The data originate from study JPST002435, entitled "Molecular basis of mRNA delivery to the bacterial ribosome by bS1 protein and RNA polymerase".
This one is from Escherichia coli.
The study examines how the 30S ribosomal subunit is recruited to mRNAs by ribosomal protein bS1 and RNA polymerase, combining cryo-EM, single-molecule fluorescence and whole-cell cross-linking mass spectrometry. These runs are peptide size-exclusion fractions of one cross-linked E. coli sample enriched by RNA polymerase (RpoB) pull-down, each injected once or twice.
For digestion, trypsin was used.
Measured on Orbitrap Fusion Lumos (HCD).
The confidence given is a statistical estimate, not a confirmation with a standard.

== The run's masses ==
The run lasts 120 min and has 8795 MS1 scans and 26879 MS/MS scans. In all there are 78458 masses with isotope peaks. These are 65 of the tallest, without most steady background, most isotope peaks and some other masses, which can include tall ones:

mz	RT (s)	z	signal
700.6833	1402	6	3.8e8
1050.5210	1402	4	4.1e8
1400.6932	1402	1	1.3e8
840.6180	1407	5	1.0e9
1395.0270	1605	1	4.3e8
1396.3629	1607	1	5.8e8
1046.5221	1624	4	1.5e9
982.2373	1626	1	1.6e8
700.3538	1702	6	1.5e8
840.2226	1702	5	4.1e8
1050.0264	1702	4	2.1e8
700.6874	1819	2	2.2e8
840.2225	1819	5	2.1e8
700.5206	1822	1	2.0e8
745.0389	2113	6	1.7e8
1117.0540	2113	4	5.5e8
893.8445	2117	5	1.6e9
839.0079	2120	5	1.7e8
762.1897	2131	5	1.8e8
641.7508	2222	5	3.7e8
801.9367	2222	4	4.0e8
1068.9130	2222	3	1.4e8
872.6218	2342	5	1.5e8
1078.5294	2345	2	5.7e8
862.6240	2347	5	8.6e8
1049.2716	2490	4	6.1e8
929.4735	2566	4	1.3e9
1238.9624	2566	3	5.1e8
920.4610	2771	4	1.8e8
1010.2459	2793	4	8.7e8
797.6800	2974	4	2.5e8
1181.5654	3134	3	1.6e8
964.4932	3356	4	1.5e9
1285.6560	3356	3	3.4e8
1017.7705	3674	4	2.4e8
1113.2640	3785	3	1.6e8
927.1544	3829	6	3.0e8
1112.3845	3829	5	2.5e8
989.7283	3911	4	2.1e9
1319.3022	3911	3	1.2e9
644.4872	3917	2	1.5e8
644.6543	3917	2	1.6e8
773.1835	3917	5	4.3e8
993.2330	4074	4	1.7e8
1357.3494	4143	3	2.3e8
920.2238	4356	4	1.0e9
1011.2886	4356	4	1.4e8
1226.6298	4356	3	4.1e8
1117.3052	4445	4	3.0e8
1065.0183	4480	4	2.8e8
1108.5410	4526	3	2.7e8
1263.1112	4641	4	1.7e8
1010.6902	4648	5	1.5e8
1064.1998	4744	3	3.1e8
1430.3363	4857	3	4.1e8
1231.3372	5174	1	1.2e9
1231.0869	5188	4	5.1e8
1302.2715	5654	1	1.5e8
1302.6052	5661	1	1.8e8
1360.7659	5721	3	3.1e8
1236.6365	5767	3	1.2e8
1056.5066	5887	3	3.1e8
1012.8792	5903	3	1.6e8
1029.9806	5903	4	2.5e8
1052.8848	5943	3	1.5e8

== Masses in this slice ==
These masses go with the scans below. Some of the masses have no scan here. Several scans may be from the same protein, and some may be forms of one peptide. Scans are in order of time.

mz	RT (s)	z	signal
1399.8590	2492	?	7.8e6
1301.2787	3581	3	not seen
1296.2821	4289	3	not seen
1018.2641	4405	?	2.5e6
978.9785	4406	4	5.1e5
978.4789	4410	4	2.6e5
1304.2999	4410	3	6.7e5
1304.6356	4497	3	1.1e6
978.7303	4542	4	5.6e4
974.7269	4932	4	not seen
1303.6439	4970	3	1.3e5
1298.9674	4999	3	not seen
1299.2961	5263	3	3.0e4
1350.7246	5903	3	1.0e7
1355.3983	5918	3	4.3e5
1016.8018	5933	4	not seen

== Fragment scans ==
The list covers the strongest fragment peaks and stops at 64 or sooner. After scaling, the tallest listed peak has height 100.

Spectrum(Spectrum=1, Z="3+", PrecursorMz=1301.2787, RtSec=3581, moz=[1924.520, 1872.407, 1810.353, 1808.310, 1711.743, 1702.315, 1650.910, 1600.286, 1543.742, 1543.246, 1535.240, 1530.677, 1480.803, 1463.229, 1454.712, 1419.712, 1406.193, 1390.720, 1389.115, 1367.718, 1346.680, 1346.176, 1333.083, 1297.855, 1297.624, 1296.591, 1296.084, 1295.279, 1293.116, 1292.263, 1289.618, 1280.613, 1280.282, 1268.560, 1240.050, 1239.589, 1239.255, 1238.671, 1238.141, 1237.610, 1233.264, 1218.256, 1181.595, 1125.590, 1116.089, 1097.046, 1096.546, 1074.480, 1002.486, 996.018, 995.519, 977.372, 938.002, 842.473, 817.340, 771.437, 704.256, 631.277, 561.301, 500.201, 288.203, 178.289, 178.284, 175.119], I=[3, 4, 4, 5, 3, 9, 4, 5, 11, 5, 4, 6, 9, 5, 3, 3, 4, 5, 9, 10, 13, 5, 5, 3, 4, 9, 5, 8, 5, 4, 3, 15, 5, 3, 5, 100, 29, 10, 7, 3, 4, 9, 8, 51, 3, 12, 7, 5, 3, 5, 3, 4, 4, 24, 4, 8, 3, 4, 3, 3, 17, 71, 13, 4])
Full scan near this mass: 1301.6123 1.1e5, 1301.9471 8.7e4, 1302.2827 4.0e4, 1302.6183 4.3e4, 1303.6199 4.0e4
Putative peptide: GEPSEGM[Oxidation]LC[Carbamidomethyl]SFSELGISDDHSGIIELPADAPIGTDIR (firm)
Source protein: Phenylalanine--tRNA ligase beta subunit (pheT, P07395)
Identified fragments: 175.119 y1 | 288.203 y2 | 500.201 b5 | 561.301 y5 | 631.277 int(PSEGM[Oxidation]L) | 704.256 b7 | 771.437 y7 | 817.340 b8 | 842.473 y8 | 938.002 y18 2+ | 977.372 b9 | 995.519 y19 2+ | 996.018 y19 2+ M+1 | 1096.546 y21 2+ | 1097.046 y21 2+ M+1 | 1125.590 y11 | 1181.595 y23 2+ | 1238.141 y24 2+ | 1238.671 y12 | 1239.255 y35 3+ | 1239.589 y35 3+ M+1 | 1295.279 p-H2O 3+ | 1346.176 y26 2+ | 1346.680 y26 2+ M+1 | 1367.718 y13 | 1389.115 b26 2+ | 1419.712 y27 2+ | 1454.712 y28-NH3 2+ | 1463.229 y28 2+ | 1480.803 y14 | 1530.677 b29 2+ | 1543.246 y29 2+ | 1543.742 y29 2+ M+1 | 1650.910 y16

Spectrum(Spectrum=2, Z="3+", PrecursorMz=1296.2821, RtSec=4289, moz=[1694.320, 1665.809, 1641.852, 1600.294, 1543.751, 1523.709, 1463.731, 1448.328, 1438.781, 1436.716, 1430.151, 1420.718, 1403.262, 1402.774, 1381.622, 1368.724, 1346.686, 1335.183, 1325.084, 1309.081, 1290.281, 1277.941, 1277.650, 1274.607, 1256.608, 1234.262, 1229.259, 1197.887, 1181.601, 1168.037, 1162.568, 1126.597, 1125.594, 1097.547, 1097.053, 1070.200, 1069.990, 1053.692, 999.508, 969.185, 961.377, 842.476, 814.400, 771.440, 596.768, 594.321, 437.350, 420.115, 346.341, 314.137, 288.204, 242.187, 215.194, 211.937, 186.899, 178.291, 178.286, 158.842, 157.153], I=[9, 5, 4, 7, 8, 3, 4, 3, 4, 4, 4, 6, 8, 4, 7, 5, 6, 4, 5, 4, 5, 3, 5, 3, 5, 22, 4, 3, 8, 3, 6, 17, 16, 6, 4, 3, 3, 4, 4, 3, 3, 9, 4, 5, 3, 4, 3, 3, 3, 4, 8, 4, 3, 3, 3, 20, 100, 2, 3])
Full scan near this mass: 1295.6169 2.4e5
Putative peptide: unknown

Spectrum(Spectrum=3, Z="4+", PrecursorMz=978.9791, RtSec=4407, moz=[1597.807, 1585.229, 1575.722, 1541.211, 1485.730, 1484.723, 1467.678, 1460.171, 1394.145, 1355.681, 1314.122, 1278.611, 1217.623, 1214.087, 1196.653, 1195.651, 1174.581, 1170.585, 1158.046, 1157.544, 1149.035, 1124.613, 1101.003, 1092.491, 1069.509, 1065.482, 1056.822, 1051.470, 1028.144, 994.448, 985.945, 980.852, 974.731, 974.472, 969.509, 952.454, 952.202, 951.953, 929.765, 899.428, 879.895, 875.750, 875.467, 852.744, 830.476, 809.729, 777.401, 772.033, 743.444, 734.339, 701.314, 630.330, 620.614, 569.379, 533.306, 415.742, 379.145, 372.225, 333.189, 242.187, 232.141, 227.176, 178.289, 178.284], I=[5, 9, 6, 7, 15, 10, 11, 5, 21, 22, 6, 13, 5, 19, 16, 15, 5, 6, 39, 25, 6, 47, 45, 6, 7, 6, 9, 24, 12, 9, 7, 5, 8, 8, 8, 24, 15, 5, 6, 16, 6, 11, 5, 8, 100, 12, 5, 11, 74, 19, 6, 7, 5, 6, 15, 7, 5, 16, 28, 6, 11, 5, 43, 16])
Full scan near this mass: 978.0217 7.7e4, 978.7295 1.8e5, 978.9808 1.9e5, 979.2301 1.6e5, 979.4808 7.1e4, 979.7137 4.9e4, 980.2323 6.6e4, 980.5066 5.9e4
Putative peptide: ALAM[Oxidation]GGIFGGEHSGVNDETQNVLLEC[Carbamidomethyl]AFFSPLSITGR selected as M+2 (firm)
Source protein: Phenylalanine--tRNA ligase beta subunit (pheT, P07395)
Identified fragments: 227.176 int(LL) | 232.141 y2 | 333.189 y3 | 372.225 y7 2+ | 379.145 int(C[Carbamidomethyl]AF) | 415.742 y8 2+ | 533.306 y5 | 630.330 b7 | 743.444 y7 | 777.401 b8 | 830.476 y8 | 879.895 b18 2+ | 994.448 b20 2+ | 1051.470 b21 2+ | 1092.491 b22-NH3 2+ | 1101.003 b22 2+ | 1124.613 y10 | 1149.035 b23-NH3 2+ | 1157.544 b12 | 1195.651 y11 | 1196.653 y11 M+1 | 1214.087 b24 2+ | 1278.611 b25 2+ | 1355.681 y12 | 1394.145 b27 2+ | 1467.678 b28 2+ | 1484.723 y13 | 1485.730 y13 M+1 | 1541.211 b29 2+ | 1575.722 b30-H2O 2+ | 1597.807 y14

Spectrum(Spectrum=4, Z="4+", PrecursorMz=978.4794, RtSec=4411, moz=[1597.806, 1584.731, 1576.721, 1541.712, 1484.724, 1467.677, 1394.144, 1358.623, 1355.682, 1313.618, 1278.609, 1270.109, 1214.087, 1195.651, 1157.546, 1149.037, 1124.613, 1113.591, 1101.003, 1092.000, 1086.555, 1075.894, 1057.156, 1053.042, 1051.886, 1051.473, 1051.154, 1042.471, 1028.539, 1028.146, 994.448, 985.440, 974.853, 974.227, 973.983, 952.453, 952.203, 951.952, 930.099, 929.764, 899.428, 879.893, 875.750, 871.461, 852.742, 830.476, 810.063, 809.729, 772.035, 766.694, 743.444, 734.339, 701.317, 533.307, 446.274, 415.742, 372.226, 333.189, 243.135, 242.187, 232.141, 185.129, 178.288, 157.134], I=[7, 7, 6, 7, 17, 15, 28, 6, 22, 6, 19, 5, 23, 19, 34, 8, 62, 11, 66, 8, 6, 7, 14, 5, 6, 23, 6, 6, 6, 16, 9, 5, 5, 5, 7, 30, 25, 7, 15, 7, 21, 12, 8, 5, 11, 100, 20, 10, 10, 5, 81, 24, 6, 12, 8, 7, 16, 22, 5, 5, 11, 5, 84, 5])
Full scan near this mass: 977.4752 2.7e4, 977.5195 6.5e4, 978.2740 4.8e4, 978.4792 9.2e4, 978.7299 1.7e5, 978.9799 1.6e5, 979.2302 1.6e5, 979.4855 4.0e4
Putative peptide: ALAM[Oxidation]GGIFGGEHSGVNDETQNVLLEC[Carbamidomethyl]AFFSPLSITGR (firm)
Source protein: Phenylalanine--tRNA ligase beta subunit (pheT, P07395)
Identified fragments: 157.134 a2 | 185.129 b2 | 232.141 y2 | 243.135 int(LE) | 333.189 y3 | 372.226 y7 2+ | 415.742 y8 2+ | 446.274 y4 | 533.307 y5 | 743.444 y7 | 830.476 y8 | 879.893 b18 2+ | 973.983 p-H2O 4+ | 974.227 p-NH3 4+ | 985.440 b20-H2O 2+ | 994.448 b20 2+ | 1042.471 b21-H2O 2+ | 1051.473 b21 2+ | 1092.000 b22-H2O 2+ | 1101.003 b22 2+ | 1124.613 y10 | 1149.037 b23-NH3 2+ | 1157.546 b12 | 1195.651 y11 | 1214.087 b24 2+ | 1278.609 b25 2+ | 1355.682 y12 | 1358.623 b26 2+ | 1394.144 b27 2+ | 1467.677 b28 2+ | 1484.724 y13 | 1584.731 b30 2+ | 1597.806 y14

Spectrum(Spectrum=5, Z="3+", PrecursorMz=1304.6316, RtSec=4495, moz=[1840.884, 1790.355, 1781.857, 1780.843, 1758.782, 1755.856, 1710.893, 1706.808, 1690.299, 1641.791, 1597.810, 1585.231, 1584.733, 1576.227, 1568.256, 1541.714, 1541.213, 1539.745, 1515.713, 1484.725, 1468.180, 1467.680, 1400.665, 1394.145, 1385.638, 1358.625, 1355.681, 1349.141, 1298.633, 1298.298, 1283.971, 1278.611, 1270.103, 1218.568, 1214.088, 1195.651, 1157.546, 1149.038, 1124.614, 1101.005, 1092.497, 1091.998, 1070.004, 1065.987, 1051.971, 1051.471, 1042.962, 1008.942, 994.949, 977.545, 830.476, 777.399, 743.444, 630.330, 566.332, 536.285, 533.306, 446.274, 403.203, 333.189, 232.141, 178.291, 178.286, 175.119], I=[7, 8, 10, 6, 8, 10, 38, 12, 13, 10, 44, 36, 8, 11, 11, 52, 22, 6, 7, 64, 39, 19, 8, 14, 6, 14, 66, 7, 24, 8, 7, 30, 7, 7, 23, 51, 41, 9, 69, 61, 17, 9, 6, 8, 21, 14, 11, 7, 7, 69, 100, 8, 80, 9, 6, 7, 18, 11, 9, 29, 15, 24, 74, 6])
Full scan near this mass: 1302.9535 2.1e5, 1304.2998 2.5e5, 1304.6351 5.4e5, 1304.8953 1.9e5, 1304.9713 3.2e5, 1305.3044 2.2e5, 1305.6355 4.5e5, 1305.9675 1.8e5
Putative peptide: ALAM[Oxidation]GGIFGGEHSGVNDETQNVLLEC[Carbamidomethyl]AFFSPLSITGR selected as M+1 (good)
Source protein: Phenylalanine--tRNA ligase beta subunit (pheT, P07395)
Identified fragments: 175.119 y1 | 232.141 y2 | 333.189 y3 | 403.203 b4 | 446.274 y4 | 533.306 y5 | 566.332 b7-CH4SO | 630.330 b7 | 743.444 y7 | 777.399 b8 | 830.476 y8 | 977.545 y9 | 1042.962 b21-NH3 2+ | 1051.471 b21 2+ | 1051.971 b21 2+ M+1 | 1091.998 b22-H2O 2+ | 1092.497 b22-NH3 2+ | 1101.005 b22 2+ | 1124.614 y10 | 1149.038 b23-NH3 2+ | 1157.546 b12 | 1195.651 y11 | 1214.088 b24 2+ | 1270.103 b25-NH3 2+ | 1278.611 b25 2+ | 1298.298 p-H2O 3+ | 1298.633 p-NH3 3+ | 1355.681 y12 | 1358.625 b26 2+ | 1385.638 b27-NH3 2+ | 1394.145 b27 2+ | 1400.665 b15 | 1467.680 b28 2+ | 1468.180 b28 2+ M+1 | 1484.725 y13 | 1541.213 b29 2+ | 1541.714 b29 2+ M+1 | 1576.227 b30-NH3 2+ | 1584.733 b30 2+ | 1585.231 b30 2+ M+1 | 1597.810 y14 | 1710.893 y15 | 1758.782 b18 | 1780.843 b34-H2O 2+

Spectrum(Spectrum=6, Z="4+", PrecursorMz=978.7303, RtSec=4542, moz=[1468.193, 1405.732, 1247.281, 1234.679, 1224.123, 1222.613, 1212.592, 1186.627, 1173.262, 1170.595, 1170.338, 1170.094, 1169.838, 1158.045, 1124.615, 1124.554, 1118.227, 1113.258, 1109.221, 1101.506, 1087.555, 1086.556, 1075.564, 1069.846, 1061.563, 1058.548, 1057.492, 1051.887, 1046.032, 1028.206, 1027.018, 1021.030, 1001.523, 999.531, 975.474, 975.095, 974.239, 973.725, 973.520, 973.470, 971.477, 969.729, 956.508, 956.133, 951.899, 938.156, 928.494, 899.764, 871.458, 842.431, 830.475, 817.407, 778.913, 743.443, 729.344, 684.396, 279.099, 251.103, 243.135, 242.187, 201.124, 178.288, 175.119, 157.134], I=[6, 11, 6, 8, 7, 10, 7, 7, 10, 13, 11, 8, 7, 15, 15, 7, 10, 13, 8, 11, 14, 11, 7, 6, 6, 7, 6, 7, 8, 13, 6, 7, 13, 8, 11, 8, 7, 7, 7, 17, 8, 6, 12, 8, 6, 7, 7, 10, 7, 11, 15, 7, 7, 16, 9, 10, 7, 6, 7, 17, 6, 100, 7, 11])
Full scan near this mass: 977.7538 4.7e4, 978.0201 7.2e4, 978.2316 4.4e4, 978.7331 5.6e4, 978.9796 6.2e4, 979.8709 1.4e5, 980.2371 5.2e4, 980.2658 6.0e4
Putative peptide: ALAM[Oxidation]GGIFGGEHSGVNDETQNVLLEC[Carbamidomethyl]AFFSPLSITGR selected as M+1 (tentative); ALAM[Oxidation]GGIFGGEHSGVNDETQN[Deamidated]VLLEC[Carbamidomethyl]AFFSPLSITGR (speculative); ALAM[Oxidation]GGIFGGEHSGVN[Deamidated]DETQNVLLEC[Carbamidomethyl]AFFSPLSITGR (speculative)
Source protein: Phenylalanine--tRNA ligase beta subunit (pheT, P07395), if the peptide is right
Identified fragments (first sequence): 157.134 a2 | 175.119 y1 | 743.443 y7 | 830.475 y8 | 1124.615 y10

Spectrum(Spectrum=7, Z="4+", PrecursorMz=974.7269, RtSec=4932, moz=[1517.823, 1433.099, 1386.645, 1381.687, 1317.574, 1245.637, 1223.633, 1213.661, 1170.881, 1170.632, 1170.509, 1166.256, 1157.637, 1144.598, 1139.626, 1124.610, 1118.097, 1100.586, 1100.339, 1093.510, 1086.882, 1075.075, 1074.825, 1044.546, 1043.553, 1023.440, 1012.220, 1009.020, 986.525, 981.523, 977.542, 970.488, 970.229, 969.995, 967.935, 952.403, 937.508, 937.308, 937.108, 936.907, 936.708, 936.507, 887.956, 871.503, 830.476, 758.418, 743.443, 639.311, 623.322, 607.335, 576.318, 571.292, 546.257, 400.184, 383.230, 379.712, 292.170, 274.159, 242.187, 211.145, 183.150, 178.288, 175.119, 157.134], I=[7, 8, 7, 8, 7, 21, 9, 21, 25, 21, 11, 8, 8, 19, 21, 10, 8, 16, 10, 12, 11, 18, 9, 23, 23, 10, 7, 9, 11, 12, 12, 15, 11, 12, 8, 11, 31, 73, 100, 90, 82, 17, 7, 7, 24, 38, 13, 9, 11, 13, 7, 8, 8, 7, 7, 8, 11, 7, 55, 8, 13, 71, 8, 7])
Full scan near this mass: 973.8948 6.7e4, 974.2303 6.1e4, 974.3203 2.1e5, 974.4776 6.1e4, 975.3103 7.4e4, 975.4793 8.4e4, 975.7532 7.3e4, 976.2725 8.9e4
Putative peptide: ALAMGGIFGGEHSGVN[Deamidated]DETQNVLLEC[Carbamidomethyl]AFFSPLSITGR (speculative); ALAMGGIFGGEHSGVNDETQN[Deamidated]VLLEC[Carbamidomethyl]AFFSPLSITGR (speculative); ALAMGGIFGGEHSGVNDETQNVLLEC[Carbamidomethyl]AFFSPLSITGR selected as M+1 (speculative); ALAMGGIFGGEHSGVNDETQ[Deamidated]NVLLEC[Carbamidomethyl]AFFSPLSITGR (speculative)
Source protein: Phenylalanine--tRNA ligase beta subunit (pheT, P07395), if the peptide is right
Identified fragments (first sequence): 157.134 a2 | 175.119 y1 | 743.443 y7 | 830.476 y8 | 970.229 p-H2O 4+ | 970.488 p-H2O 4+ M+1 | 977.542 y9 | 1093.510 b22 2+ | 1124.610 y10 | 1386.645 b27 2+

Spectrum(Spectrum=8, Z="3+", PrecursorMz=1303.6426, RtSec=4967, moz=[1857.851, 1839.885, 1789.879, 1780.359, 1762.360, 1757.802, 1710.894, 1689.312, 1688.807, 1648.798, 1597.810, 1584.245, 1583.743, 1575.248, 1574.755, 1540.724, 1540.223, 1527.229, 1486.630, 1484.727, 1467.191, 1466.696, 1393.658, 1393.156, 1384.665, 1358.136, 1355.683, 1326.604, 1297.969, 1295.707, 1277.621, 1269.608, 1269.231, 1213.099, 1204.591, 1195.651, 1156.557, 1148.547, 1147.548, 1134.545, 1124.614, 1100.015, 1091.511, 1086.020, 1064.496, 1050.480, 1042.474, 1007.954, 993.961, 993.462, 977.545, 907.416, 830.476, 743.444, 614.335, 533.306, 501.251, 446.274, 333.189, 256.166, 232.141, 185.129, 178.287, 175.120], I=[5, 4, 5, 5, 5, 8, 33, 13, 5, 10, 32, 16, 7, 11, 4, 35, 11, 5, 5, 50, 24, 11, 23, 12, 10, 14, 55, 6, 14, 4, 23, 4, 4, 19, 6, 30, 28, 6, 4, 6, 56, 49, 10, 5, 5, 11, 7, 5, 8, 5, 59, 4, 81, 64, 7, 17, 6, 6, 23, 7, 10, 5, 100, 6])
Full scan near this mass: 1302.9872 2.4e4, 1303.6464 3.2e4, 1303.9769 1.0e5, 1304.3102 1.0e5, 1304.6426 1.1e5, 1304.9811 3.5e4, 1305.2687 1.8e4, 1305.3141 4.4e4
Putative peptide: none found

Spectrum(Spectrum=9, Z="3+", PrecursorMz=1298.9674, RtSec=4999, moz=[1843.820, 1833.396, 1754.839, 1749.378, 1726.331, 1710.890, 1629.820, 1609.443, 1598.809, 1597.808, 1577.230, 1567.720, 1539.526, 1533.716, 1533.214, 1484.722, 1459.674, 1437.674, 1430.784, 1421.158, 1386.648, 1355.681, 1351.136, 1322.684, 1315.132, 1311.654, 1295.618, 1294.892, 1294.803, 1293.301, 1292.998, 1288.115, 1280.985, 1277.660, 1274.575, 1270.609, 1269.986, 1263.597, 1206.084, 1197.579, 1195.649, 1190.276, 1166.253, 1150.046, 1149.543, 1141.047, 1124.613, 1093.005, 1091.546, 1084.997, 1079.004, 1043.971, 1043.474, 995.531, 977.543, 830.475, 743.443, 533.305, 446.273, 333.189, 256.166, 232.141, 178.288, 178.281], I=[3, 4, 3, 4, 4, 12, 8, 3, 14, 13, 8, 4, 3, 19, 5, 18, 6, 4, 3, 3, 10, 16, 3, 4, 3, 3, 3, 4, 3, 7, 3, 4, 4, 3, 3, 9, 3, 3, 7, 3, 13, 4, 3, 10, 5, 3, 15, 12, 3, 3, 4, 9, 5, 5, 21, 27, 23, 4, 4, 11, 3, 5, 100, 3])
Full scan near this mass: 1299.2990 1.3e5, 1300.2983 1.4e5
Compared with scan 4, the neutral mass is about 16.01 Da lighter. Recurring here: scan 4's y5, y7, y8, y10, y11, y12, y13 and y14. Moved by the same mass, divided by the ion's charge: scan 4's b21 2+ to 1043.474, b22 2+ to 1093.005, b24 2+ to 1206.084, b25 2+ to 1270.609, b28 2+ to 1459.674.
Putative peptide: ALAMGGIFGGEHSGVNDETQNVLLEC[Carbamidomethyl]AFFSPLSITGR (firm)
Source protein: Phenylalanine--tRNA ligase beta subunit (pheT, P07395)
Identified fragments: 232.141 y2 | 256.166 b3 | 333.189 y3 | 446.273 y4 | 533.305 y5 | 743.443 y7 | 830.475 y8 | 977.543 y9 | 1043.474 b21 2+ | 1043.971 b21 2+ M+1 | 1093.005 b22 2+ | 1124.613 y10 | 1149.543 b23 2+ | 1150.046 b23 2+ M+1 | 1195.649 y11 | 1197.579 b24-NH3 2+ | 1206.084 b24 2+ | 1270.609 b25 2+ | 1293.301 p-NH3 3+ | 1355.681 y12 | 1459.674 b28 2+ | 1484.722 y13 | 1533.214 b29 2+ | 1533.716 b29 2+ M+1 | 1597.808 y14 | 1598.809 y14 M+1 | 1710.890 y15 | 1726.331 y32 2+ | 1754.839 y33 2+ | 1843.820 b19

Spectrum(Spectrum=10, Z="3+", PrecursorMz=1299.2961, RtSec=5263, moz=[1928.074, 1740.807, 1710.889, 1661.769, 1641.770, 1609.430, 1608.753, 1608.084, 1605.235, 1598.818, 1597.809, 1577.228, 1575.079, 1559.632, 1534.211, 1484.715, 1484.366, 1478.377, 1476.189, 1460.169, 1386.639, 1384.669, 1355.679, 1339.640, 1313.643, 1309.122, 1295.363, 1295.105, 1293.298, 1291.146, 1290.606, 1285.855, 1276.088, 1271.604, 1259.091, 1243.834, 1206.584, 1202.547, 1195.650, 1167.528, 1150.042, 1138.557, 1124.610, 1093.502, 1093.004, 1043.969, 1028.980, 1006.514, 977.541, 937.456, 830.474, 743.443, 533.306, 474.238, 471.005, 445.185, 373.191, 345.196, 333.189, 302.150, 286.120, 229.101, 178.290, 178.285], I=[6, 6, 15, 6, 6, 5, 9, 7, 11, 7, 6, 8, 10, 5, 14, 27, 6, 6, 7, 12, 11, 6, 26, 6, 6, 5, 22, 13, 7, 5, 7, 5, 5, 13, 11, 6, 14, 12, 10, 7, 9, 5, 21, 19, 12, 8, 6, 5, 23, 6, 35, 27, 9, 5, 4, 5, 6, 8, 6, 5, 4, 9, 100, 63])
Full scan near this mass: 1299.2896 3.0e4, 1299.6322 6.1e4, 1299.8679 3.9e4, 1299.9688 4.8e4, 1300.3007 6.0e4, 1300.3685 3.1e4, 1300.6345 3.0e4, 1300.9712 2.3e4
Putative peptide: ALAMGGIFGGEHSGVN[Deamidated]DETQNVLLEC[Carbamidomethyl]AFFSPLSITGR (tentative); ALAMGGIFGGEHSGVNDETQN[Deamidated]VLLEC[Carbamidomethyl]AFFSPLSITGR (speculative); ALAMGGIFGGEHSGVNDETQ[Deamidated]NVLLEC[Carbamidomethyl]AFFSPLSITGR (speculative)
The fragments leave the site open.
Source protein: Phenylalanine--tRNA ligase beta subunit (pheT, P07395)
Identified fragments (first sequence): 333.189 y3 | 373.191 int(LAMG) | 533.306 y5 | 743.443 y7 | 830.474 y8 | 977.541 y9 | 1043.969 b21 2+ | 1093.502 b22 2+ | 1124.610 y10 | 1150.042 b23 2+ | 1195.650 y11 | 1206.584 b24 2+ | 1293.298 p-H2O 3+ | 1355.679 y12 | 1384.669 b15 | 1386.639 b27 2+ | 1460.169 b28 2+ | 1484.715 y13 | 1577.228 b30 2+ | 1597.809 y14 | 1598.818 y14 M+1 | 1641.770 y30 2+ | 1710.889 y15

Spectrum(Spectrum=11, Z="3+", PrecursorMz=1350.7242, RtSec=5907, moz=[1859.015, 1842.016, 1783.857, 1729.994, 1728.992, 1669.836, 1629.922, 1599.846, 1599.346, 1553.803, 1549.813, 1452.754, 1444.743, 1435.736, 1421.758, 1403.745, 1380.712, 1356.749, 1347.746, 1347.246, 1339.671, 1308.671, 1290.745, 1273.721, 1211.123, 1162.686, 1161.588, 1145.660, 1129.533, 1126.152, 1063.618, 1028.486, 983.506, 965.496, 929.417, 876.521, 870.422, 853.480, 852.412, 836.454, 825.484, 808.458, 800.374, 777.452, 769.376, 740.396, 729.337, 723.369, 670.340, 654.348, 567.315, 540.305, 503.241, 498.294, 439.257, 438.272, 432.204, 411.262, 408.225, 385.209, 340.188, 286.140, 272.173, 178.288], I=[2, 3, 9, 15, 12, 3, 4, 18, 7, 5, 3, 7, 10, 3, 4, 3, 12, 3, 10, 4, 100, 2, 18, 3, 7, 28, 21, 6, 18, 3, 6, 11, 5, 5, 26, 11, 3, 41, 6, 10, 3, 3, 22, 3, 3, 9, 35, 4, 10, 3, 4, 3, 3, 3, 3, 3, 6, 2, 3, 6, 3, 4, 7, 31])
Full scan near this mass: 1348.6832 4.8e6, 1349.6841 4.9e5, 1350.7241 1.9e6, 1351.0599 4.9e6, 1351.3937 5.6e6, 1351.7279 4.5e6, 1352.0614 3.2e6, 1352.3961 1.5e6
Putative peptide: DVAVLNQLPLVQPEIVPVGATIDDTLPITVEAPEAC[Carbamidomethyl]PR (firm)
Source protein: Phenylalanine--tRNA ligase beta subunit (pheT, P07395)
Identified fragments: 272.173 y2 | 286.140 b3 | 340.188 int(PEI) | 385.209 b4 | 411.262 int(PITV) | 432.204 y3 | 438.272 int(PLVQ) | 439.257 int(PEIV) | 498.294 b5 | 503.241 y4 | 540.305 int(PITVE) | 670.340 y12 2+ | 723.369 b7-NH3 | 729.337 y6 | 740.396 b7 | 800.374 y7 | 825.484 a8 | 836.454 b8-NH3 | 853.480 b8 | 929.417 y8 | 1028.486 y9 | 1063.618 b10 | 1129.533 y10 | 1145.660 b11-NH3 | 1161.588 y22 2+ | 1162.686 b11 | 1211.123 y23 2+ | 1273.721 b12-NH3 | 1290.745 b12 | 1339.671 y12 | 1380.712 y26 2+ | 1435.736 y13-NH3 | 1444.743 y27 2+ | 1452.754 y13 | 1553.803 y14 | 1599.346 y30 2+ | 1599.846 y30 2+ M+1 | 1629.922 b15 | 1728.992 b16 | 1729.994 b16 M+1 | 1783.857 y16

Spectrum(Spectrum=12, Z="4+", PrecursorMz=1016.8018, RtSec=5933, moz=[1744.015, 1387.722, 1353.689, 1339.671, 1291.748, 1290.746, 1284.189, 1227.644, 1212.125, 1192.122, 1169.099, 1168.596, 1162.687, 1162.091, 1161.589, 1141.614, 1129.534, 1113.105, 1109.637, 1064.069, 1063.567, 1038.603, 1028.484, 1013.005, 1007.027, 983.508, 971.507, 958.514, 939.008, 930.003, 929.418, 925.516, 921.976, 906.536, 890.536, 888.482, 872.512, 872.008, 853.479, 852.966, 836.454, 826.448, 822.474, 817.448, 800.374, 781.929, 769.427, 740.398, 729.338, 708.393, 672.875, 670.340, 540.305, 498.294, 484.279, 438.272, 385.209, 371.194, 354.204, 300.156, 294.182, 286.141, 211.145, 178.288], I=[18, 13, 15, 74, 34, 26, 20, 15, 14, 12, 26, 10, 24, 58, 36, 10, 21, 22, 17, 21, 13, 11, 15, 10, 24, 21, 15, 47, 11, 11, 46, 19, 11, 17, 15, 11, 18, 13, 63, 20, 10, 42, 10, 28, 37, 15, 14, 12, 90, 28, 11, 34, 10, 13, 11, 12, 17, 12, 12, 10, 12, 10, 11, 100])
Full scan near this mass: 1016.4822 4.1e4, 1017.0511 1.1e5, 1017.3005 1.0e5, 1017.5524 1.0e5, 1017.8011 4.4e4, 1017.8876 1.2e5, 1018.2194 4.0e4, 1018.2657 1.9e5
Putative peptide: DVAVLNQLPLVQPEIVPVGATIDDTLPITVEAPEAC[Propionamide]PR (speculative)
Source protein: Phenylalanine--tRNA ligase beta subunit (pheT, P07395), if the peptide is right
Identified fragments: 286.141 b3 | 385.209 b4 | 498.294 b5 | 740.398 b7 | 836.454 b8-NH3 | 853.479 b8 | 1162.687 b11 | 1168.596 y22 2+ | 1169.099 y22 2+ M+1 | 1290.746 b12 | 1291.748 b12 M+1 | 1353.689 y12 | 1387.722 y26 2+

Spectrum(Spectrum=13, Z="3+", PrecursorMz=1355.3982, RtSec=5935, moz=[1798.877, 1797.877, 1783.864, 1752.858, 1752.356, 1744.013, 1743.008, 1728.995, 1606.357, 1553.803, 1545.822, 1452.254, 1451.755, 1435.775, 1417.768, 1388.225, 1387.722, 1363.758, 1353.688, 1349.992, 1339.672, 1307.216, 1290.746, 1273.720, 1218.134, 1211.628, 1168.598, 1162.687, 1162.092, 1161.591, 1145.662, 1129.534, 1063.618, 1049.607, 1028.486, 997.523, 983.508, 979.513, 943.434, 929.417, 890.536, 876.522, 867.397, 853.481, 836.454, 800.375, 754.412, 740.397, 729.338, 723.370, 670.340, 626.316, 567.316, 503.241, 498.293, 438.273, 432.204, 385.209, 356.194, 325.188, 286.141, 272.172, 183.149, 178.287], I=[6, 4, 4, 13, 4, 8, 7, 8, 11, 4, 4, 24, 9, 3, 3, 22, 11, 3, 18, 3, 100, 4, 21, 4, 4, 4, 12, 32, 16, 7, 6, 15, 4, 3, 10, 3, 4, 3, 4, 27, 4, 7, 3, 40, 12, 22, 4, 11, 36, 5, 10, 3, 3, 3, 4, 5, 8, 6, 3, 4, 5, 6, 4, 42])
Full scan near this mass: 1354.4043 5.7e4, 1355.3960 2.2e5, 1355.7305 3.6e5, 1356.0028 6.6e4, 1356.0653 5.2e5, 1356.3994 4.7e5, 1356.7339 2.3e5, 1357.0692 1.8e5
Putative peptide: DVAVLNQLPLVQPEIVPVGATIDD[Methyl]TLPITVEAPEAC[Carbamidomethyl]PR (speculative); DVAVLNQLPLVQPEIVPVGATID[Methyl]DTLPITVEAPEAC[Carbamidomethyl]PR (speculative); DVAVLNQLPLVQPE[Methyl]IVPVGATIDDTLPITVEAPEAC[Carbamidomethyl]PR (speculative)
The fragments leave the site open.
Source protein: Phenylalanine--tRNA ligase beta subunit (pheT, P07395), if the peptide is right
Identified fragments (first sequence): 272.172 y2 | 286.141 b3 | 325.188 int(VQP) | 356.194 int(LNQ) | 385.209 b4 | 432.204 y3 | 438.273 int(PLVQ) | 498.293 b5 | 503.241 y4 | 670.340 y12 2+ | 723.370 b7-NH3 | 729.338 y6 | 740.397 b7 | 800.375 y7 | 836.454 b8-NH3 | 853.481 b8 | 929.417 y8 | 1028.486 y9 | 1063.618 b10 | 1129.534 y10 | 1145.662 b11-NH3 | 1162.687 b11 | 1168.598 y22 2+ | 1218.134 y23 2+ | 1273.720 b12-NH3 | 1290.746 b12 | 1339.672 y12 | 1387.722 y26 2+ | 1388.225 y26 2+ M+1 | 1451.755 y27 2+ | 1452.254 y27 2+ M+1 | 1553.803 y14 | 1606.357 y30 2+ | 1728.995 b16 | 1797.877 y16 | 1798.877 y16 M+1

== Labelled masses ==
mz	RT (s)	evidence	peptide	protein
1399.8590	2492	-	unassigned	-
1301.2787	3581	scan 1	GEPSEGM[Oxidation]LC[Carbamidomethyl]SFSELGISDDHSGIIELPADAPIGTDIR	pheT
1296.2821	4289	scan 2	unassigned	-
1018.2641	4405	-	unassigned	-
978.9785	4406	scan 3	ALAM[Oxidation]GGIFGGEHSGVNDETQNVLLEC[Carbamidomethyl]AFFSPLSITGR selected as M+2	pheT
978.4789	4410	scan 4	ALAM[Oxidation]GGIFGGEHSGVNDETQNVLLEC[Carbamidomethyl]AFFSPLSITGR	pheT
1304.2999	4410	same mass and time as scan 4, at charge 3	ALAM[Oxidation]GGIFGGEHSGVNDETQNVLLEC[Carbamidomethyl]AFFSPLSITGR	pheT
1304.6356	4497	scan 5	ALAM[Oxidation]GGIFGGEHSGVNDETQNVLLEC[Carbamidomethyl]AFFSPLSITGR selected as M+1	pheT
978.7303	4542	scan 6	ALAM[Oxidation]GGIFGGEHSGVNDETQNVLLEC[Carbamidomethyl]AFFSPLSITGR selected as M+1 (only a guess)	pheT, if the peptide is right
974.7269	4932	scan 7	ALAMGGIFGGEHSGVN[Deamidated]DETQNVLLEC[Carbamidomethyl]AFFSPLSITGR (only a guess)	pheT, if the peptide is right
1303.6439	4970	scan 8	unassigned	-
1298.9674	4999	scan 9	ALAMGGIFGGEHSGVNDETQNVLLEC[Carbamidomethyl]AFFSPLSITGR	pheT
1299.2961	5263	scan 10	ALAMGGIFGGEHSGVN[Deamidated]DETQNVLLEC[Carbamidomethyl]AFFSPLSITGR (site uncertain)	pheT
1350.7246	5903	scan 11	DVAVLNQLPLVQPEIVPVGATIDDTLPITVEAPEAC[Carbamidomethyl]PR	pheT
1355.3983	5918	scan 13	DVAVLNQLPLVQPEIVPVGATIDD[Methyl]TLPITVEAPEAC[Carbamidomethyl]PR (only a guess)	pheT, if the peptide is right
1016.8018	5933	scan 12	DVAVLNQLPLVQPEIVPVGATIDDTLPITVEAPEAC[Propionamide]PR (only a guess)	pheT, if the peptide is right

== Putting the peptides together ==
- Scans 1, 3, 4, 5, 9, 10 and 11: 3 peptides of Phenylalanine--tRNA ligase beta subunit (pheT, P07395). These scans cover residues 112-148, 178-215 and 310-346 of its 795 residues. Scans 6, 7, 12 and 13 may belong here too.